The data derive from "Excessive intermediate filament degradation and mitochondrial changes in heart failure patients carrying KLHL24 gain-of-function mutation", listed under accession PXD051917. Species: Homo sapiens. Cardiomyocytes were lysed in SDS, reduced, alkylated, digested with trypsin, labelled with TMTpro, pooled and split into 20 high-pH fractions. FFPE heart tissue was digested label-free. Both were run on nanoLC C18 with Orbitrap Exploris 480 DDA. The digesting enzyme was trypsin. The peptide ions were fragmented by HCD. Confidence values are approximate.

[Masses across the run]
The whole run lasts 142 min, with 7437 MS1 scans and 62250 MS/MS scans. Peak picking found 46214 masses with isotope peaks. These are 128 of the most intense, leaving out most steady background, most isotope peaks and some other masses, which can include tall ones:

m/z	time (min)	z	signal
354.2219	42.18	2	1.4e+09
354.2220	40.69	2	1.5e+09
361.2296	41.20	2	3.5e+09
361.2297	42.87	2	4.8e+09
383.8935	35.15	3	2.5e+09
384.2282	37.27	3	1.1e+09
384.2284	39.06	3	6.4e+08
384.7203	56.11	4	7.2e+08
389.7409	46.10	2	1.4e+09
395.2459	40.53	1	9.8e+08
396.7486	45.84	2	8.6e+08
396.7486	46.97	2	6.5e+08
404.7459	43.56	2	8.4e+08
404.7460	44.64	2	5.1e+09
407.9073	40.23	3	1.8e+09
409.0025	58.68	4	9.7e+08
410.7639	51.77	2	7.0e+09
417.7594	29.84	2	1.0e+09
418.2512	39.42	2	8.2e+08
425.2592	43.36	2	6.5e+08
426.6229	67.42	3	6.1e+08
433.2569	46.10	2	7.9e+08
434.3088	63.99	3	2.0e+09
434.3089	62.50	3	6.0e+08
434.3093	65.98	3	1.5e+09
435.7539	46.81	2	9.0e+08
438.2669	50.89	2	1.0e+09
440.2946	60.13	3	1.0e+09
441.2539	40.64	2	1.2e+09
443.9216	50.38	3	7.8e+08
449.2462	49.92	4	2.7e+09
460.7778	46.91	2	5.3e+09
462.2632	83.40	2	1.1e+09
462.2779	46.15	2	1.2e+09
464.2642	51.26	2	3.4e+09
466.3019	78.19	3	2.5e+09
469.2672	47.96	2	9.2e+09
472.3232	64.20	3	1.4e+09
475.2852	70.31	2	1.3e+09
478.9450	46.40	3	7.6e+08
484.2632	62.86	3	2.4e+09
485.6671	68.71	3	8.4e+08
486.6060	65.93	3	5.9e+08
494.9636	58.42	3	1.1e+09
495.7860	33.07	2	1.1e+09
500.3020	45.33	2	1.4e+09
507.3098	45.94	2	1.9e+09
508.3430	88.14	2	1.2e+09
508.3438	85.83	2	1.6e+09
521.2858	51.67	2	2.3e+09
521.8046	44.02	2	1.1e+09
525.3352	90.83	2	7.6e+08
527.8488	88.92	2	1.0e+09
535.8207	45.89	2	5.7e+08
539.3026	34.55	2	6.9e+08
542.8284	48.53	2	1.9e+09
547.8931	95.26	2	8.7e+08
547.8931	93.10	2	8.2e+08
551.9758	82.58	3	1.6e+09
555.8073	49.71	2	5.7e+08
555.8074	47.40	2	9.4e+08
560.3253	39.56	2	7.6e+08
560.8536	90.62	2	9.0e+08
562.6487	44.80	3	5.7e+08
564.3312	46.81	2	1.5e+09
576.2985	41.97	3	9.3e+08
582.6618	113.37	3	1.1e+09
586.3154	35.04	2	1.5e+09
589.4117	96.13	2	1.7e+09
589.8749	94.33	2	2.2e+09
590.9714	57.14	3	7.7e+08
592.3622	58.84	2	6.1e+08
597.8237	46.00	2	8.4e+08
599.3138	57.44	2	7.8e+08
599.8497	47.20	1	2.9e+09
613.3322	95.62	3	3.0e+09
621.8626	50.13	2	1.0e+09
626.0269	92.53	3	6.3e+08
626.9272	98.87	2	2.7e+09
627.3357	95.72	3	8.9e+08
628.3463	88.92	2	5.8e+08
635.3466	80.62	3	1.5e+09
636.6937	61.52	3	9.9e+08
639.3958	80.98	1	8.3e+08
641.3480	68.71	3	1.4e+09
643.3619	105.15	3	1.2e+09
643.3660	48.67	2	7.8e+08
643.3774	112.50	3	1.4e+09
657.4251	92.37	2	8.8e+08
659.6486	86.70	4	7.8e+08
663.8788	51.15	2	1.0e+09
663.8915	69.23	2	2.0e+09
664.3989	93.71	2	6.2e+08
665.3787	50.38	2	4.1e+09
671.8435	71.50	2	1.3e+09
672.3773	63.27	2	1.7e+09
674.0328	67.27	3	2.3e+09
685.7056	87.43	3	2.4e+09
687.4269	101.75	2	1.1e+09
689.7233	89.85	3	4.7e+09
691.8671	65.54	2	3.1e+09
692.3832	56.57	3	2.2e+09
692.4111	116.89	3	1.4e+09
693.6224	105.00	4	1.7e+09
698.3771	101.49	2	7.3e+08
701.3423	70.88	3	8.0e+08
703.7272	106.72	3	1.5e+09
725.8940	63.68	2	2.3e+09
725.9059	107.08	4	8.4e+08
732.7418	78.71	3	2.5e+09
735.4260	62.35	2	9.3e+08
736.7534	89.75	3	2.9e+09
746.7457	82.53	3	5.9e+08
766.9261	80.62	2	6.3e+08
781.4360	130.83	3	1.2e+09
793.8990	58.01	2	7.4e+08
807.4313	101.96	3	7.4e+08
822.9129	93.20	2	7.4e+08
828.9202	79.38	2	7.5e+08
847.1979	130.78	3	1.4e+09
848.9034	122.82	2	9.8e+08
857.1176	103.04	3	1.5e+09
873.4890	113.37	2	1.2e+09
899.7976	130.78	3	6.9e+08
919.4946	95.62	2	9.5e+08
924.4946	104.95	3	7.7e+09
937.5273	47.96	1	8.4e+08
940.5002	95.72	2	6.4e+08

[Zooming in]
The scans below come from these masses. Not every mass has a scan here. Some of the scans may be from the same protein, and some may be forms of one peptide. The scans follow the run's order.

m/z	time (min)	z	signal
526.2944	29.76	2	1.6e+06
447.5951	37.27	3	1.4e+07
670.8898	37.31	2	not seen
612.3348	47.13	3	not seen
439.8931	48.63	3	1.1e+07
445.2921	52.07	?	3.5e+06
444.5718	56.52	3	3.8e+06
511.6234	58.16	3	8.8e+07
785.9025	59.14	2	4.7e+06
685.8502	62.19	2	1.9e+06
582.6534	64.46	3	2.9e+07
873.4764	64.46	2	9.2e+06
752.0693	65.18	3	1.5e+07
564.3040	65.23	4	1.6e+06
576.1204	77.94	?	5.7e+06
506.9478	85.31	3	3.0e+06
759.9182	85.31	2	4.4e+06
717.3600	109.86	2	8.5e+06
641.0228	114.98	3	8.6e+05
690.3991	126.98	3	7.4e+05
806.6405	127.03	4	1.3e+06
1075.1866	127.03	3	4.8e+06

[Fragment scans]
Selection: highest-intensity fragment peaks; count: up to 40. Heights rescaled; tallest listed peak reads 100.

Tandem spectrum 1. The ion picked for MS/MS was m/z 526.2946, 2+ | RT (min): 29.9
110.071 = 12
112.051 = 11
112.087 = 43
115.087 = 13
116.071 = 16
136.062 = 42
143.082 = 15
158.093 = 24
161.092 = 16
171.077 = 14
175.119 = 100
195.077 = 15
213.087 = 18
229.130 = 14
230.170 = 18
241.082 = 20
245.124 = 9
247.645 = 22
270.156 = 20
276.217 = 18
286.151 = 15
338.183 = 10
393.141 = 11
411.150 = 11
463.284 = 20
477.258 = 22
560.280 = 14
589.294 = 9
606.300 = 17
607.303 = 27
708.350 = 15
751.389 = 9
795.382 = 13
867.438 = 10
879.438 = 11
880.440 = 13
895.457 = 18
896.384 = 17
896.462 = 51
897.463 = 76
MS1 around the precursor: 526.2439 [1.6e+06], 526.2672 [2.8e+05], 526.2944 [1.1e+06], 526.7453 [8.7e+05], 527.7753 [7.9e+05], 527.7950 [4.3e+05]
Peptide: not identified

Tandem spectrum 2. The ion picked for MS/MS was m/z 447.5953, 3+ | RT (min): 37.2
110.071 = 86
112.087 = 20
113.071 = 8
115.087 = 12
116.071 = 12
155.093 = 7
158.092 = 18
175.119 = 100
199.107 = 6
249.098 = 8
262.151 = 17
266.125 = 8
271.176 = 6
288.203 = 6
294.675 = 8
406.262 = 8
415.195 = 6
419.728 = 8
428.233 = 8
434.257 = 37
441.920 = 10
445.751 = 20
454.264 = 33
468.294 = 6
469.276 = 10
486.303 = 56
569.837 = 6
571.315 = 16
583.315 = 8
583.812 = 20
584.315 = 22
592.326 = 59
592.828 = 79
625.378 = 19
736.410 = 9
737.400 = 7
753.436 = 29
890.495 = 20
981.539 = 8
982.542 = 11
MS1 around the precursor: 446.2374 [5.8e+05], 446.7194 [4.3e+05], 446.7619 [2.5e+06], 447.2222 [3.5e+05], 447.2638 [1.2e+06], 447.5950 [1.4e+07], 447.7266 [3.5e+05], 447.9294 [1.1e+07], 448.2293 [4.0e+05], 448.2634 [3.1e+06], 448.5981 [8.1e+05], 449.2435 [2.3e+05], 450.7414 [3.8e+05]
Peptide: [TMTpro]-EHQRPTLR [almost certain]
Peaks accounted for: 175.119 (y1), 110.071 (immonium H), 486.303 (y4), 434.257 (b1), 454.264 (y7^2), 753.436 (y6-NH3), 112.087 (immonium R-NH3), 890.495 (y7-NH3), 445.751 (y7-NH3^2), 625.378 (y5-NH3), 158.092 (y1-NH3), 571.315 (b2), 441.920 (precursor-NH3^3), 469.276 (y4-NH3), 419.728 (b4-NH3^2), 406.262 (a1), 266.125 (internal-HQ), 288.203 (y2), 468.294 (y4-H2O), 271.176 (y2-NH3), 199.107 (internal-PT)

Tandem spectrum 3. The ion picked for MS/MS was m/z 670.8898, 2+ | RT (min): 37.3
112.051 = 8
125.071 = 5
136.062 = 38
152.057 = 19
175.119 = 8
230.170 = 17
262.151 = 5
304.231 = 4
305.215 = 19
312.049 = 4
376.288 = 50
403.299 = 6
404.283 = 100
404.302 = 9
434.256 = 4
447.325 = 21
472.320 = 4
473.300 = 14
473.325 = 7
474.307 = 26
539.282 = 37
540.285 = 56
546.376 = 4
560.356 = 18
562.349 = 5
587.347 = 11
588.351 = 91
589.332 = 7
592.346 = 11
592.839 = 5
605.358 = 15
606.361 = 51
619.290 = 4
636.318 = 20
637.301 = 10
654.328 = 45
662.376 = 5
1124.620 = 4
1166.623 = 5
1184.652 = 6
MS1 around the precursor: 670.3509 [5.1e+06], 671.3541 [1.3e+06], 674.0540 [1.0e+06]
Peptide: [TMTpro]-EHQRPTLR [highly likely]
Peaks accounted for: 305.215 (whole tag), 175.119 (y1), 662.376 (precursor-NH3^2), 434.256 (b1)

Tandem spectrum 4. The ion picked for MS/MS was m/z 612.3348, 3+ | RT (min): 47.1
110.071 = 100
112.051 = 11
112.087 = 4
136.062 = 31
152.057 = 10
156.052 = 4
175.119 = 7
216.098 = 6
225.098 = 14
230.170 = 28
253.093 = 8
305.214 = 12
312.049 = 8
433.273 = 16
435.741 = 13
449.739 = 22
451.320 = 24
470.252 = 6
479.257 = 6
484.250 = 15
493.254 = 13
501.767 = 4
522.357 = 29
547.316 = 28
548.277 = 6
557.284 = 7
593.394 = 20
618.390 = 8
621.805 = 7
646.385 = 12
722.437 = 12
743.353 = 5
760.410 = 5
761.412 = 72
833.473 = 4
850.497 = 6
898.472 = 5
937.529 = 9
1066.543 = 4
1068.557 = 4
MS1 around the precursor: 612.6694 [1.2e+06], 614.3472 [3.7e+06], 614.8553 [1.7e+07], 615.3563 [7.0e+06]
Peptide: [TMTpro]-QNVDHSQEAAK[TMTpro] [almost certain]
Peaks accounted for: 110.071 (immonium H), 761.412 (b4), 522.357 (y2), 547.316 (b2), 451.320 (y1), 449.739 (b5^2), 593.394 (y3), 433.273 (b1), 484.250 (b6-H2O^2), 225.098 (internal-HS), 493.254 (b6^2), 305.214 (whole tag), 646.385 (b3), 722.437 (y4), 937.529 (y6), 618.390 (a3), 253.093 (internal-DH), 621.805 (b8^2), 557.284 (b7^2), 850.497 (y5), 216.098 (internal-SQ), 548.277 (b7-H2O^2), 898.472 (b5), 833.473 (y5-NH3)

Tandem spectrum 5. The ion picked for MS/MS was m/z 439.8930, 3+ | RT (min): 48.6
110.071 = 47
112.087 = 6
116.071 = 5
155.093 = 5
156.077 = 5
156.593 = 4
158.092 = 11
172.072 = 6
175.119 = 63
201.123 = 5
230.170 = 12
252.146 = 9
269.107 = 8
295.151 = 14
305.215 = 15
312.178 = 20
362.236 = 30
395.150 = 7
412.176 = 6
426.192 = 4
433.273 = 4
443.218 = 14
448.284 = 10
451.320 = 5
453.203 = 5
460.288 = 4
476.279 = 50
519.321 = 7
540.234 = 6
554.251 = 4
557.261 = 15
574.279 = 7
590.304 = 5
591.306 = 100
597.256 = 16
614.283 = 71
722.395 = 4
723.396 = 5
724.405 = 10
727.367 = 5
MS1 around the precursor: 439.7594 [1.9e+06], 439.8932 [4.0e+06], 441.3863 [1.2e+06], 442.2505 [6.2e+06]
Peptide: [TMTpro]-GNDLGNMHR [almost certain]
Peaks accounted for: 591.306 (b3), 614.283 (y5), 175.119 (y1), 476.279 (b2), 110.071 (immonium H), 362.236 (b1), 312.178 (y2), 597.256 (y5-NH3), 305.215 (whole tag), 557.261 (y4), 443.218 (y3), 295.151 (y2-NH3), 158.092 (y1-NH3), 448.284 (a2), 269.107 (internal-MH), 574.279 (b3-NH3), 172.072 (internal-GN), 112.087 (immonium R-NH3), 540.234 (y4-NH3), 727.367 (y6), 426.192 (y3-NH3), 156.593 (y2^2)

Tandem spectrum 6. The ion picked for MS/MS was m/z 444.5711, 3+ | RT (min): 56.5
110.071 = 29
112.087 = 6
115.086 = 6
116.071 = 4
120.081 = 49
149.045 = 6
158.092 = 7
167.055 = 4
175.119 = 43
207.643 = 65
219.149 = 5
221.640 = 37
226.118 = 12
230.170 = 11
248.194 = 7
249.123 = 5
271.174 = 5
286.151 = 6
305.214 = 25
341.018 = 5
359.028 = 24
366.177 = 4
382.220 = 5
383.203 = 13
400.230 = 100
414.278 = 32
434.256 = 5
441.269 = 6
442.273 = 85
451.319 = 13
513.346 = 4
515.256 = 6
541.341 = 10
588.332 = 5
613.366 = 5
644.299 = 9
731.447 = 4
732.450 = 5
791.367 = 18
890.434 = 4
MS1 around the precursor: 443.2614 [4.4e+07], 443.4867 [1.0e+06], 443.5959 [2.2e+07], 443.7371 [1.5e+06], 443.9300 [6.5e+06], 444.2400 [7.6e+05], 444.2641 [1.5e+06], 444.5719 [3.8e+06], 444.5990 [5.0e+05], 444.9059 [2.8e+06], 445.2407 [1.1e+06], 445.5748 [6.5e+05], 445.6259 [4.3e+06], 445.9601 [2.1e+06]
Peptide: [TMTpro]-HVFEDPQR [almost certain]
Peaks accounted for: 400.230 (y3), 442.273 (b1), 120.081 (immonium F), 175.119 (y1), 221.640 (b1^2), 414.278 (a1), 110.071 (immonium H), 305.214 (whole tag), 791.367 (y6), 383.203 (y3-NH3), 226.118 (internal-PQ), 541.341 (b2), 644.299 (y5), 158.092 (y1-NH3), 112.087 (immonium R-NH3), 286.151 (y2-NH3), 515.256 (y4), 271.174 (b2^2), 249.123 (y4-H2O^2), 382.220 (y3-H2O), 513.346 (a2), 890.434 (y7)

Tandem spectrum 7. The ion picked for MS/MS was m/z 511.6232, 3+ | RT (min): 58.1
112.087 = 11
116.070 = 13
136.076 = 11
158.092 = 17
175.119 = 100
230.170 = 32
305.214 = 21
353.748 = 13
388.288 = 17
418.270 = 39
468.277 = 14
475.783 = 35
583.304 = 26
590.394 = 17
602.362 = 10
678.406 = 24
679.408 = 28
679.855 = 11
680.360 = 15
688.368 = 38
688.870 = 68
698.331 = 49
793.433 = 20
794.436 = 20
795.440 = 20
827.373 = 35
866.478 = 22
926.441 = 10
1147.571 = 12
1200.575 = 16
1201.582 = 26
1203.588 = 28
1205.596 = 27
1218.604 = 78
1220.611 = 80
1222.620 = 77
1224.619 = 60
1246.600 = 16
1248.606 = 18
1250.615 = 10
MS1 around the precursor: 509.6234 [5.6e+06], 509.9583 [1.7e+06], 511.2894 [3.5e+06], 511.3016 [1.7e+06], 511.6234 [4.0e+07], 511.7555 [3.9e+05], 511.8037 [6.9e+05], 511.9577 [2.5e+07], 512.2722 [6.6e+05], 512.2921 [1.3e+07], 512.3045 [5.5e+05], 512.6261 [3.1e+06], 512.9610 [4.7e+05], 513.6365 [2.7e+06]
Peptide: [TMTpro]-YDDEVK[TMTpro]R [almost certain]
Peaks accounted for: 175.119 (y1), 698.331 (b3), 418.270 (y4^2), 475.783 (y5^2), 827.373 (b4), 583.304 (b2), 305.214 (whole tag), 590.394 (y2-NH3), 158.092 (y1-NH3), 468.277 (b1), 353.748 (y3^2), 112.087 (immonium R-NH3), 136.076 (immonium Y), 926.441 (b5)

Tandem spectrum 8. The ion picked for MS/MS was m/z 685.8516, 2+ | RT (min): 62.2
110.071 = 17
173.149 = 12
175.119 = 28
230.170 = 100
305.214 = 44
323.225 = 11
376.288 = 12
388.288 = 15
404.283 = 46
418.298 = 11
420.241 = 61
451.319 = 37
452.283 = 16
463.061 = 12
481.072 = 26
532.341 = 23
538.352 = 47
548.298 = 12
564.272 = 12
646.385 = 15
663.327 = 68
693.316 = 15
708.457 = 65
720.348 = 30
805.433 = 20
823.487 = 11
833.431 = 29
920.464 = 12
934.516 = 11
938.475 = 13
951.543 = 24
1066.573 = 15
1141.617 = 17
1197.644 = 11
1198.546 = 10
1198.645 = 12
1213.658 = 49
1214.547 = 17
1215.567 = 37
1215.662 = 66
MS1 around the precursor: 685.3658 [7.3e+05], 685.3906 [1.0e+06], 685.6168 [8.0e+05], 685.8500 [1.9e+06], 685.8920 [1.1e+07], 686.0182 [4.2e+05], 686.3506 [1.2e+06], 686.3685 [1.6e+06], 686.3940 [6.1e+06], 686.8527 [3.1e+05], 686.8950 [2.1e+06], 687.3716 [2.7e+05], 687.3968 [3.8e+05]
Peptide: [TMTpro]-LMEESSTNR [highly likely]
Peaks accounted for: 305.214 (whole tag), 175.119 (y1), 693.316 (y6), 564.272 (y5), 418.298 (b1)

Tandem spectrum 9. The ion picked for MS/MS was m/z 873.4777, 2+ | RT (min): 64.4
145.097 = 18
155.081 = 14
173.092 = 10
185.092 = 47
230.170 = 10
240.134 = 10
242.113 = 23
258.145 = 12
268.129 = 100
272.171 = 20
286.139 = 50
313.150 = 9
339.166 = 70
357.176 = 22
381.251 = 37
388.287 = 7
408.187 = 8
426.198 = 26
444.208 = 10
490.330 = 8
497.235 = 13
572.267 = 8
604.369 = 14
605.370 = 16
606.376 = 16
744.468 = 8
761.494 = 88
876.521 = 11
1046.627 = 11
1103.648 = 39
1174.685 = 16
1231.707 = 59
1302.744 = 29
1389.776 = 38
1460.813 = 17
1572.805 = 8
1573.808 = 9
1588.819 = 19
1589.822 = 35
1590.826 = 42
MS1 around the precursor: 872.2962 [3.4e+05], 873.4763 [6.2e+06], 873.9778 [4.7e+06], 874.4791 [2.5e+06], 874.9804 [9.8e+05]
Peptide: [Acetyl]-AATASAGAGGIDGK[TMTpro]PR [almost certain]
Peaks accounted for: 268.129 (b3-H2O), 761.494 (y4), 339.166 (b4-H2O), 1231.707 (y10), 286.139 (b3), 185.092 (b2), 1103.648 (y8), 1389.776 (y12), 1302.744 (y11), 426.198 (b5-H2O), 357.176 (b4), 272.171 (y2), 145.097 (internal-AT-CO), 1460.813 (y13), 1174.685 (y9), 155.081 (internal-AT-H2O), 497.235 (b6-H2O), 258.145 (a3), 1046.627 (y7), 876.521 (y5), 173.092 (internal-AT), 444.208 (b5), 744.468 (y4-NH3), 490.330 (internal-GK[TMTpro]), 572.267 (b7)

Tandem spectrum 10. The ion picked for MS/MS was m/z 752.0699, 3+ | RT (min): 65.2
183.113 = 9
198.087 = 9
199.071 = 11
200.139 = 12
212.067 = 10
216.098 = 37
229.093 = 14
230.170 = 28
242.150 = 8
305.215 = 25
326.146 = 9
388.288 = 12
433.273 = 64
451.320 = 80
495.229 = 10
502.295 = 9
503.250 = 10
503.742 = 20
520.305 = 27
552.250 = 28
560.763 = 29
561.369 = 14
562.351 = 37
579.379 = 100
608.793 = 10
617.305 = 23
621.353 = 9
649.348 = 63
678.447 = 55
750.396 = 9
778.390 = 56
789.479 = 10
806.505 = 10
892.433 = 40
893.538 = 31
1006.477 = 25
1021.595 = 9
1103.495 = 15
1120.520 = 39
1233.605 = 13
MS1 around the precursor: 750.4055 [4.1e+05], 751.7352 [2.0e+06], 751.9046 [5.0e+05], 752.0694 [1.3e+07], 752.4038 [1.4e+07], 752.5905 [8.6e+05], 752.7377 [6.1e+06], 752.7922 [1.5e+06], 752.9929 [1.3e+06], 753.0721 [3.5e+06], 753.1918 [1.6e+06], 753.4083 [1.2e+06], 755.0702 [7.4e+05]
Peptide: [TMTpro]-QSEENNNLQSQVQK[TMTpro] [almost certain]
Peaks accounted for: 579.379 (y2), 451.320 (y1), 433.273 (b1), 649.348 (b3), 778.390 (b4), 678.447 (y3), 892.433 (b5), 1120.520 (b7), 562.351 (y2-NH3), 216.098 (internal-QS), 893.538 (y5), 520.305 (b2), 1006.477 (b6), 305.215 (whole tag), 1103.495 (b7-NH3), 561.369 (y2-H2O), 229.093 (internal-NN), 1233.605 (b8), 806.505 (y4), 789.479 (y4-NH3), 198.087 (internal-QS-H2O), 502.295 (b2-H2O), 750.396 (a4), 621.353 (a3), 1021.595 (y6), 242.150 (internal-LQ)

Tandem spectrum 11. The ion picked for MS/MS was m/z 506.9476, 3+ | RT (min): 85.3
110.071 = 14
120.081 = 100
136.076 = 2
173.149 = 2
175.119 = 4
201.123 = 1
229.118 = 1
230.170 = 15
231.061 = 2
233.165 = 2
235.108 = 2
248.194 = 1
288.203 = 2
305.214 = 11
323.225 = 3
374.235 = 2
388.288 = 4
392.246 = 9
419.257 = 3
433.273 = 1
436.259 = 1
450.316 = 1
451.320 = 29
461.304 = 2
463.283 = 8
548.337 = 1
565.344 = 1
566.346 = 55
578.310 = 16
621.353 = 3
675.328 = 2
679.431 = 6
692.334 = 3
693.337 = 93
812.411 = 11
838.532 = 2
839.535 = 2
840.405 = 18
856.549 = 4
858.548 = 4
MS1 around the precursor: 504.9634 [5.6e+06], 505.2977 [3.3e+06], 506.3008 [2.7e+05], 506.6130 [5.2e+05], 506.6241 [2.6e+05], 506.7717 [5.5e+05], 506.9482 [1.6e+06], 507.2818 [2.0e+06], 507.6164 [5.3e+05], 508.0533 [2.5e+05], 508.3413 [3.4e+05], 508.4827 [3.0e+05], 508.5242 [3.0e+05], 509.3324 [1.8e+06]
Peptide: [TMTpro]-SADDFIDK[TMTpro] [almost certain]
Peaks accounted for: 120.081 (immonium F), 693.337 (b4), 566.346 (y2), 451.320 (y1), 840.405 (b5), 578.310 (b3), 305.214 (whole tag), 812.411 (a5), 392.246 (b1), 463.283 (b2), 679.431 (y3), 675.328 (b4-H2O), 231.061 (internal-DD), 229.118 (internal-ID), 548.337 (y2-H2O), 201.123 (internal-ID-CO)

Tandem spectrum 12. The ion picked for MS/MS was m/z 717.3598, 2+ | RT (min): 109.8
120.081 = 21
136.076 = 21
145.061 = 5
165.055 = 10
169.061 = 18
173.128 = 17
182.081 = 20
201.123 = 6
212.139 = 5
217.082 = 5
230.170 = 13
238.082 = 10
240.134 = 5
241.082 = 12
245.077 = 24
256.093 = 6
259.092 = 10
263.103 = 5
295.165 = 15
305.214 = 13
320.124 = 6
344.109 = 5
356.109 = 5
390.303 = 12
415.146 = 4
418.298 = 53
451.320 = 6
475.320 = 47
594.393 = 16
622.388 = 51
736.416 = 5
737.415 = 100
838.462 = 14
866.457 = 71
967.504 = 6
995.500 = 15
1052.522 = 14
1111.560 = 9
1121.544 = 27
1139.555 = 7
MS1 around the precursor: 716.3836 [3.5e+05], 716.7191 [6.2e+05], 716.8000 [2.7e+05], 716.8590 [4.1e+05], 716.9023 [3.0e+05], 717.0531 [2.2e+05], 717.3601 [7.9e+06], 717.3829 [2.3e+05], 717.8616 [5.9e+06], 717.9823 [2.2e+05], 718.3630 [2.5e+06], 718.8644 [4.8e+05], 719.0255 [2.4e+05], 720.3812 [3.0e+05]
Peptide: [TMTpro]-LGFDEEGSLY [almost certain]
Peaks accounted for: 737.415 (b4), 866.457 (b5), 418.298 (b1), 622.388 (b3), 475.320 (b2), 1121.544 (b8-H2O), 245.077 (internal-DE), 136.076 (immonium Y), 120.081 (immonium F), 182.081 (y1), 173.128 (internal-SL-CO), 594.393 (a3), 995.500 (b6), 295.165 (y2), 838.462 (a5), 1052.522 (b7), 305.214 (whole tag), 241.082 (internal-EE-H2O), 390.303 (a1), 259.092 (internal-EE), 1111.560 (a8), 1139.555 (b8), 320.124 (internal-GFD), 201.123 (internal-SL), 967.504 (a6), 145.061 (internal-GS), 263.103 (internal-FD), 217.082 (internal-DE-CO)

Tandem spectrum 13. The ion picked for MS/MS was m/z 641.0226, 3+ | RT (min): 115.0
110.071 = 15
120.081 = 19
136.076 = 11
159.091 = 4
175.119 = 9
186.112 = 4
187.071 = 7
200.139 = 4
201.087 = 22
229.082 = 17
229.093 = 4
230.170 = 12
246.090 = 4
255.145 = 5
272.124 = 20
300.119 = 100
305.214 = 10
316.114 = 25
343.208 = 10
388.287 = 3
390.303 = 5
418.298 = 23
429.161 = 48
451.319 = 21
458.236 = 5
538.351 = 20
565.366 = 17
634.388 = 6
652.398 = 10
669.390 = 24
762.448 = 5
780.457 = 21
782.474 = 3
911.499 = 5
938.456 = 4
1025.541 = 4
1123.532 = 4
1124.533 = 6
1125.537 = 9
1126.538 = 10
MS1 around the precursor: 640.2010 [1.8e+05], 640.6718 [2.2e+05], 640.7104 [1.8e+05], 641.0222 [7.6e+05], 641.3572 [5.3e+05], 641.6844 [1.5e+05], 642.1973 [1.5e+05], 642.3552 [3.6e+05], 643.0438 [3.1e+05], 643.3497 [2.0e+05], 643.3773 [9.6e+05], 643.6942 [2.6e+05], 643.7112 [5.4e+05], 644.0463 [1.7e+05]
Peptide: [TMTpro]-IFSQMNNIMSK[TMTpro] [almost certain]
Peaks accounted for: 669.390 (y3), 418.298 (b1), 780.457 (b4), 451.319 (y1), 538.351 (y2), 120.081 (immonium F), 565.366 (b2), 652.398 (b3), 305.214 (whole tag), 634.388 (b3-H2O), 762.448 (b4-H2O), 911.499 (b5), 390.303 (a1), 1025.541 (b6), 782.474 (y4)

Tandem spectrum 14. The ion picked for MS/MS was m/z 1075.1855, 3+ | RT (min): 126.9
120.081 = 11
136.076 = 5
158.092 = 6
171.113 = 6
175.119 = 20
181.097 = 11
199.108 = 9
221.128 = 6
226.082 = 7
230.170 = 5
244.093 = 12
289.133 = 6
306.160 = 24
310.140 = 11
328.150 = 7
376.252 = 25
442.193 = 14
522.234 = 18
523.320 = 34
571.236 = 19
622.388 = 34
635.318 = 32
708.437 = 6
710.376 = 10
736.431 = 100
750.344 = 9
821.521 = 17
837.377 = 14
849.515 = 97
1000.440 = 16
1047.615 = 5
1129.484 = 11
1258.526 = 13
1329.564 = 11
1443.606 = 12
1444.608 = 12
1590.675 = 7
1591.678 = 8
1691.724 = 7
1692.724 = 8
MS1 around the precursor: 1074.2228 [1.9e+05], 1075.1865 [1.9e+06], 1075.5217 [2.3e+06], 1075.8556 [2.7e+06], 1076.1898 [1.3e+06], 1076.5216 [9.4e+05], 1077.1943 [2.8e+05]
Peptide: [TMTpro]-AFVNLPTENELTFNAEEYSDISEMR [almost certain]
Peaks accounted for: 736.431 (b4), 849.515 (b5), 523.320 (b2), 622.388 (b3), 635.318 (y5), 376.252 (b1), 306.160 (y2), 175.119 (y1), 571.236 (internal-PTENE), 522.234 (y4), 821.521 (a5), 1000.440 (y8), 837.377 (y7), 442.193 (internal-PTEN), 1258.526 (y10), 1444.608 (y12 iso1), 244.093 (internal-EN), 1443.606 (y12), 120.081 (immonium F), 1129.484 (y9), 1329.564 (y11), 181.097 (internal-PT-H2O), 310.140 (internal-PTE-H2O), 199.108 (internal-PT), 750.344 (y6), 1591.678 (y13 iso1), 1692.724 (y14 iso1), 328.150 (internal-PTE), 1590.675 (y13), 226.082 (internal-EN-H2O), 1691.724 (y14), 171.113 (internal-PT-CO), 289.133 (y2-NH3), 708.437 (a4), 158.092 (y1-NH3), 136.076 (immonium Y), 1047.615 (b7)

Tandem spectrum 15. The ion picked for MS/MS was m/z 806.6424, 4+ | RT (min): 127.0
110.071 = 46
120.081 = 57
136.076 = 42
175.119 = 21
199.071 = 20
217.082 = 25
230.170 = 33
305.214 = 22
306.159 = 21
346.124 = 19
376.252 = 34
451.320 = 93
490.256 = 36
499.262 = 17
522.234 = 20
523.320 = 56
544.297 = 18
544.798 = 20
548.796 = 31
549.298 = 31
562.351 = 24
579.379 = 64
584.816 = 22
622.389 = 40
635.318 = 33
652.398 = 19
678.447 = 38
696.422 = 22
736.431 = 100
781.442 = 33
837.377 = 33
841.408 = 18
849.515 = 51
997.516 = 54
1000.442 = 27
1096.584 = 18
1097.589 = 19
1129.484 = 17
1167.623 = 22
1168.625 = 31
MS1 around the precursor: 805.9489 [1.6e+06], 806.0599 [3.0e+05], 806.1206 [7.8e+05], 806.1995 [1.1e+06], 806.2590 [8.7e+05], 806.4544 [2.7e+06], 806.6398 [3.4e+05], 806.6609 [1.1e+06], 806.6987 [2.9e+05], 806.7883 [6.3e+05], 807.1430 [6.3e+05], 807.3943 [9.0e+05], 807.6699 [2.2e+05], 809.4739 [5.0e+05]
Same neutral mass as scan 14, at another charge and at about the same time. Shared peaks include scan 14's b5, y1, y2, y4, y5, y7, y8 and y9.
Peptide: [TMTpro]-AFVNLPTENELTFNAEEYSDISEMR [almost certain]
Peaks accounted for: 736.431 (b4), 120.081 (immonium F), 523.320 (b2), 849.515 (b5), 136.076 (immonium Y), 622.389 (b3), 376.252 (b1), 837.377 (y7), 635.318 (y5), 1000.442 (y8), 217.082 (internal-SE), 305.214 (whole tag), 306.159 (y2), 175.119 (y1), 522.234 (y4), 199.071 (internal-SE-H2O), 1129.484 (y9)
Looks chimeric with: [TMTpro]-AYLESEVAISEELVQK[TMTpro] [z=3] - 451.320 (y1), 579.379 (y2), 652.398 (b3), 678.447 (y3), 781.442 (b4), 997.516 (b6), 1096.584 (b7), 1167.623 (b8)

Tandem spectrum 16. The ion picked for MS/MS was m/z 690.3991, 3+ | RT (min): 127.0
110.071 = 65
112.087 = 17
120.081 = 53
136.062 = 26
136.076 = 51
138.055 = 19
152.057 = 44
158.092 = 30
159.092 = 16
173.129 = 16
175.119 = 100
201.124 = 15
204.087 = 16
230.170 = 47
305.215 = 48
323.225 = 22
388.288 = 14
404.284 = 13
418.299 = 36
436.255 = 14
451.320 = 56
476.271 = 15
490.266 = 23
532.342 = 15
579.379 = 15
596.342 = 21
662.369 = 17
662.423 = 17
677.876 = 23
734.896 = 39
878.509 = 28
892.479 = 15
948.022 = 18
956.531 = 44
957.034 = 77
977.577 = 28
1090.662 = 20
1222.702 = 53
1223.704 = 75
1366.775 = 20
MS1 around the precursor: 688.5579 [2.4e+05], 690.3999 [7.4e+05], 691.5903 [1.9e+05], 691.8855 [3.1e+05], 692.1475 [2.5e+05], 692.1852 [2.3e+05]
Peptide: [TMTpro]-QNRFEIVYNLLSLR [almost certain]
Peaks accounted for: 175.119 (y1), 120.081 (immonium F), 136.076 (immonium Y), 305.215 (whole tag), 734.896 (b9^2), 158.092 (y1-NH3), 878.509 (y7), 977.577 (y8), 490.266 (b5^2), 677.876 (b8^2), 596.342 (b7^2), 1090.662 (y9), 1366.775 (y11), 112.087 (immonium R-NH3)

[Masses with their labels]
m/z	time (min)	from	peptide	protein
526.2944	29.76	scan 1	unknown	-
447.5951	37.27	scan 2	[TMTpro]-EHQRPTLR	CASQ2
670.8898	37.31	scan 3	[TMTpro]-EHQRPTLR	CASQ2
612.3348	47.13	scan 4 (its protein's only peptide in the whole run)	[TMTpro]-QNVDHSQEAAK[TMTpro]	QSOX1 (rests on one peptide)
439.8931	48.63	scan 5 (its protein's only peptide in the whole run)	[TMTpro]-GNDLGNMHR	MTIF3 (rests on one peptide)
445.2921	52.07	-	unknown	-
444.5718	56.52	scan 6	[TMTpro]-HVFEDPQR	PEG10
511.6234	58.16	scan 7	[TMTpro]-YDDEVK[TMTpro]R	NDUFS3
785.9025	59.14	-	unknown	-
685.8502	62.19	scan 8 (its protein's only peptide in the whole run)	[TMTpro]-LMEESSTNR	PKD2 (rests on one peptide)
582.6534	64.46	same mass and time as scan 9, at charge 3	[Acetyl]-AATASAGAGGIDGK[TMTpro]PR	SLC25A11
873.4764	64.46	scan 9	[Acetyl]-AATASAGAGGIDGK[TMTpro]PR	SLC25A11
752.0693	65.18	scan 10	[TMTpro]-QSEENNNLQSQVQK[TMTpro]	PEG10
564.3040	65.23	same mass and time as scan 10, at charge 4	[TMTpro]-QSEENNNLQSQVQK[TMTpro]	PEG10
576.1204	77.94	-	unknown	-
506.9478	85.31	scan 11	[TMTpro]-SADDFIDK[TMTpro]	NCKAP1
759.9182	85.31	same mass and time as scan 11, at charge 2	[TMTpro]-SADDFIDK[TMTpro]	NCKAP1
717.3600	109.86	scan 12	[TMTpro]-LGFDEEGSLY	CASQ2
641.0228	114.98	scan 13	[TMTpro]-IFSQMNNIMSK[TMTpro]	BIRC6
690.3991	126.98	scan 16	[TMTpro]-QNRFEIVYNLLSLR	NDUFS3
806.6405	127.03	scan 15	[TMTpro]-AFVNLPTENELTFNAEEYSDISEMR	NCKAP1
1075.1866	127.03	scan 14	[TMTpro]-AFVNLPTENELTFNAEEYSDISEMR	NCKAP1

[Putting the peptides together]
- Scans 2, 3 and 12: 2 peptides of Calsequestrin-2 (CASQ2, O14958). These scans cover residues 106-115 and 243-250 of its 399 residues.
- Scans 6 and 10: 2 peptides of Retrotransposon-derived protein PEG10 (PEG10, Q86TG7). These scans cover residues 23-36 and 156-163 of its 708 residues.
- Scans 7 and 16: 2 peptides of NADH dehydrogenase [ubiquinone] iron-sulfur protein 3, mitochondrial (NDUFS3, O75489). These scans cover residues 123-136 and 212-218 of its 264 residues.
- Scans 11, 14 and 15: 2 peptides of Nck-associated protein 1 (NCKAP1, Q9Y2A7). These scans cover residues 396-403 and 813-837 of its 1128 residues.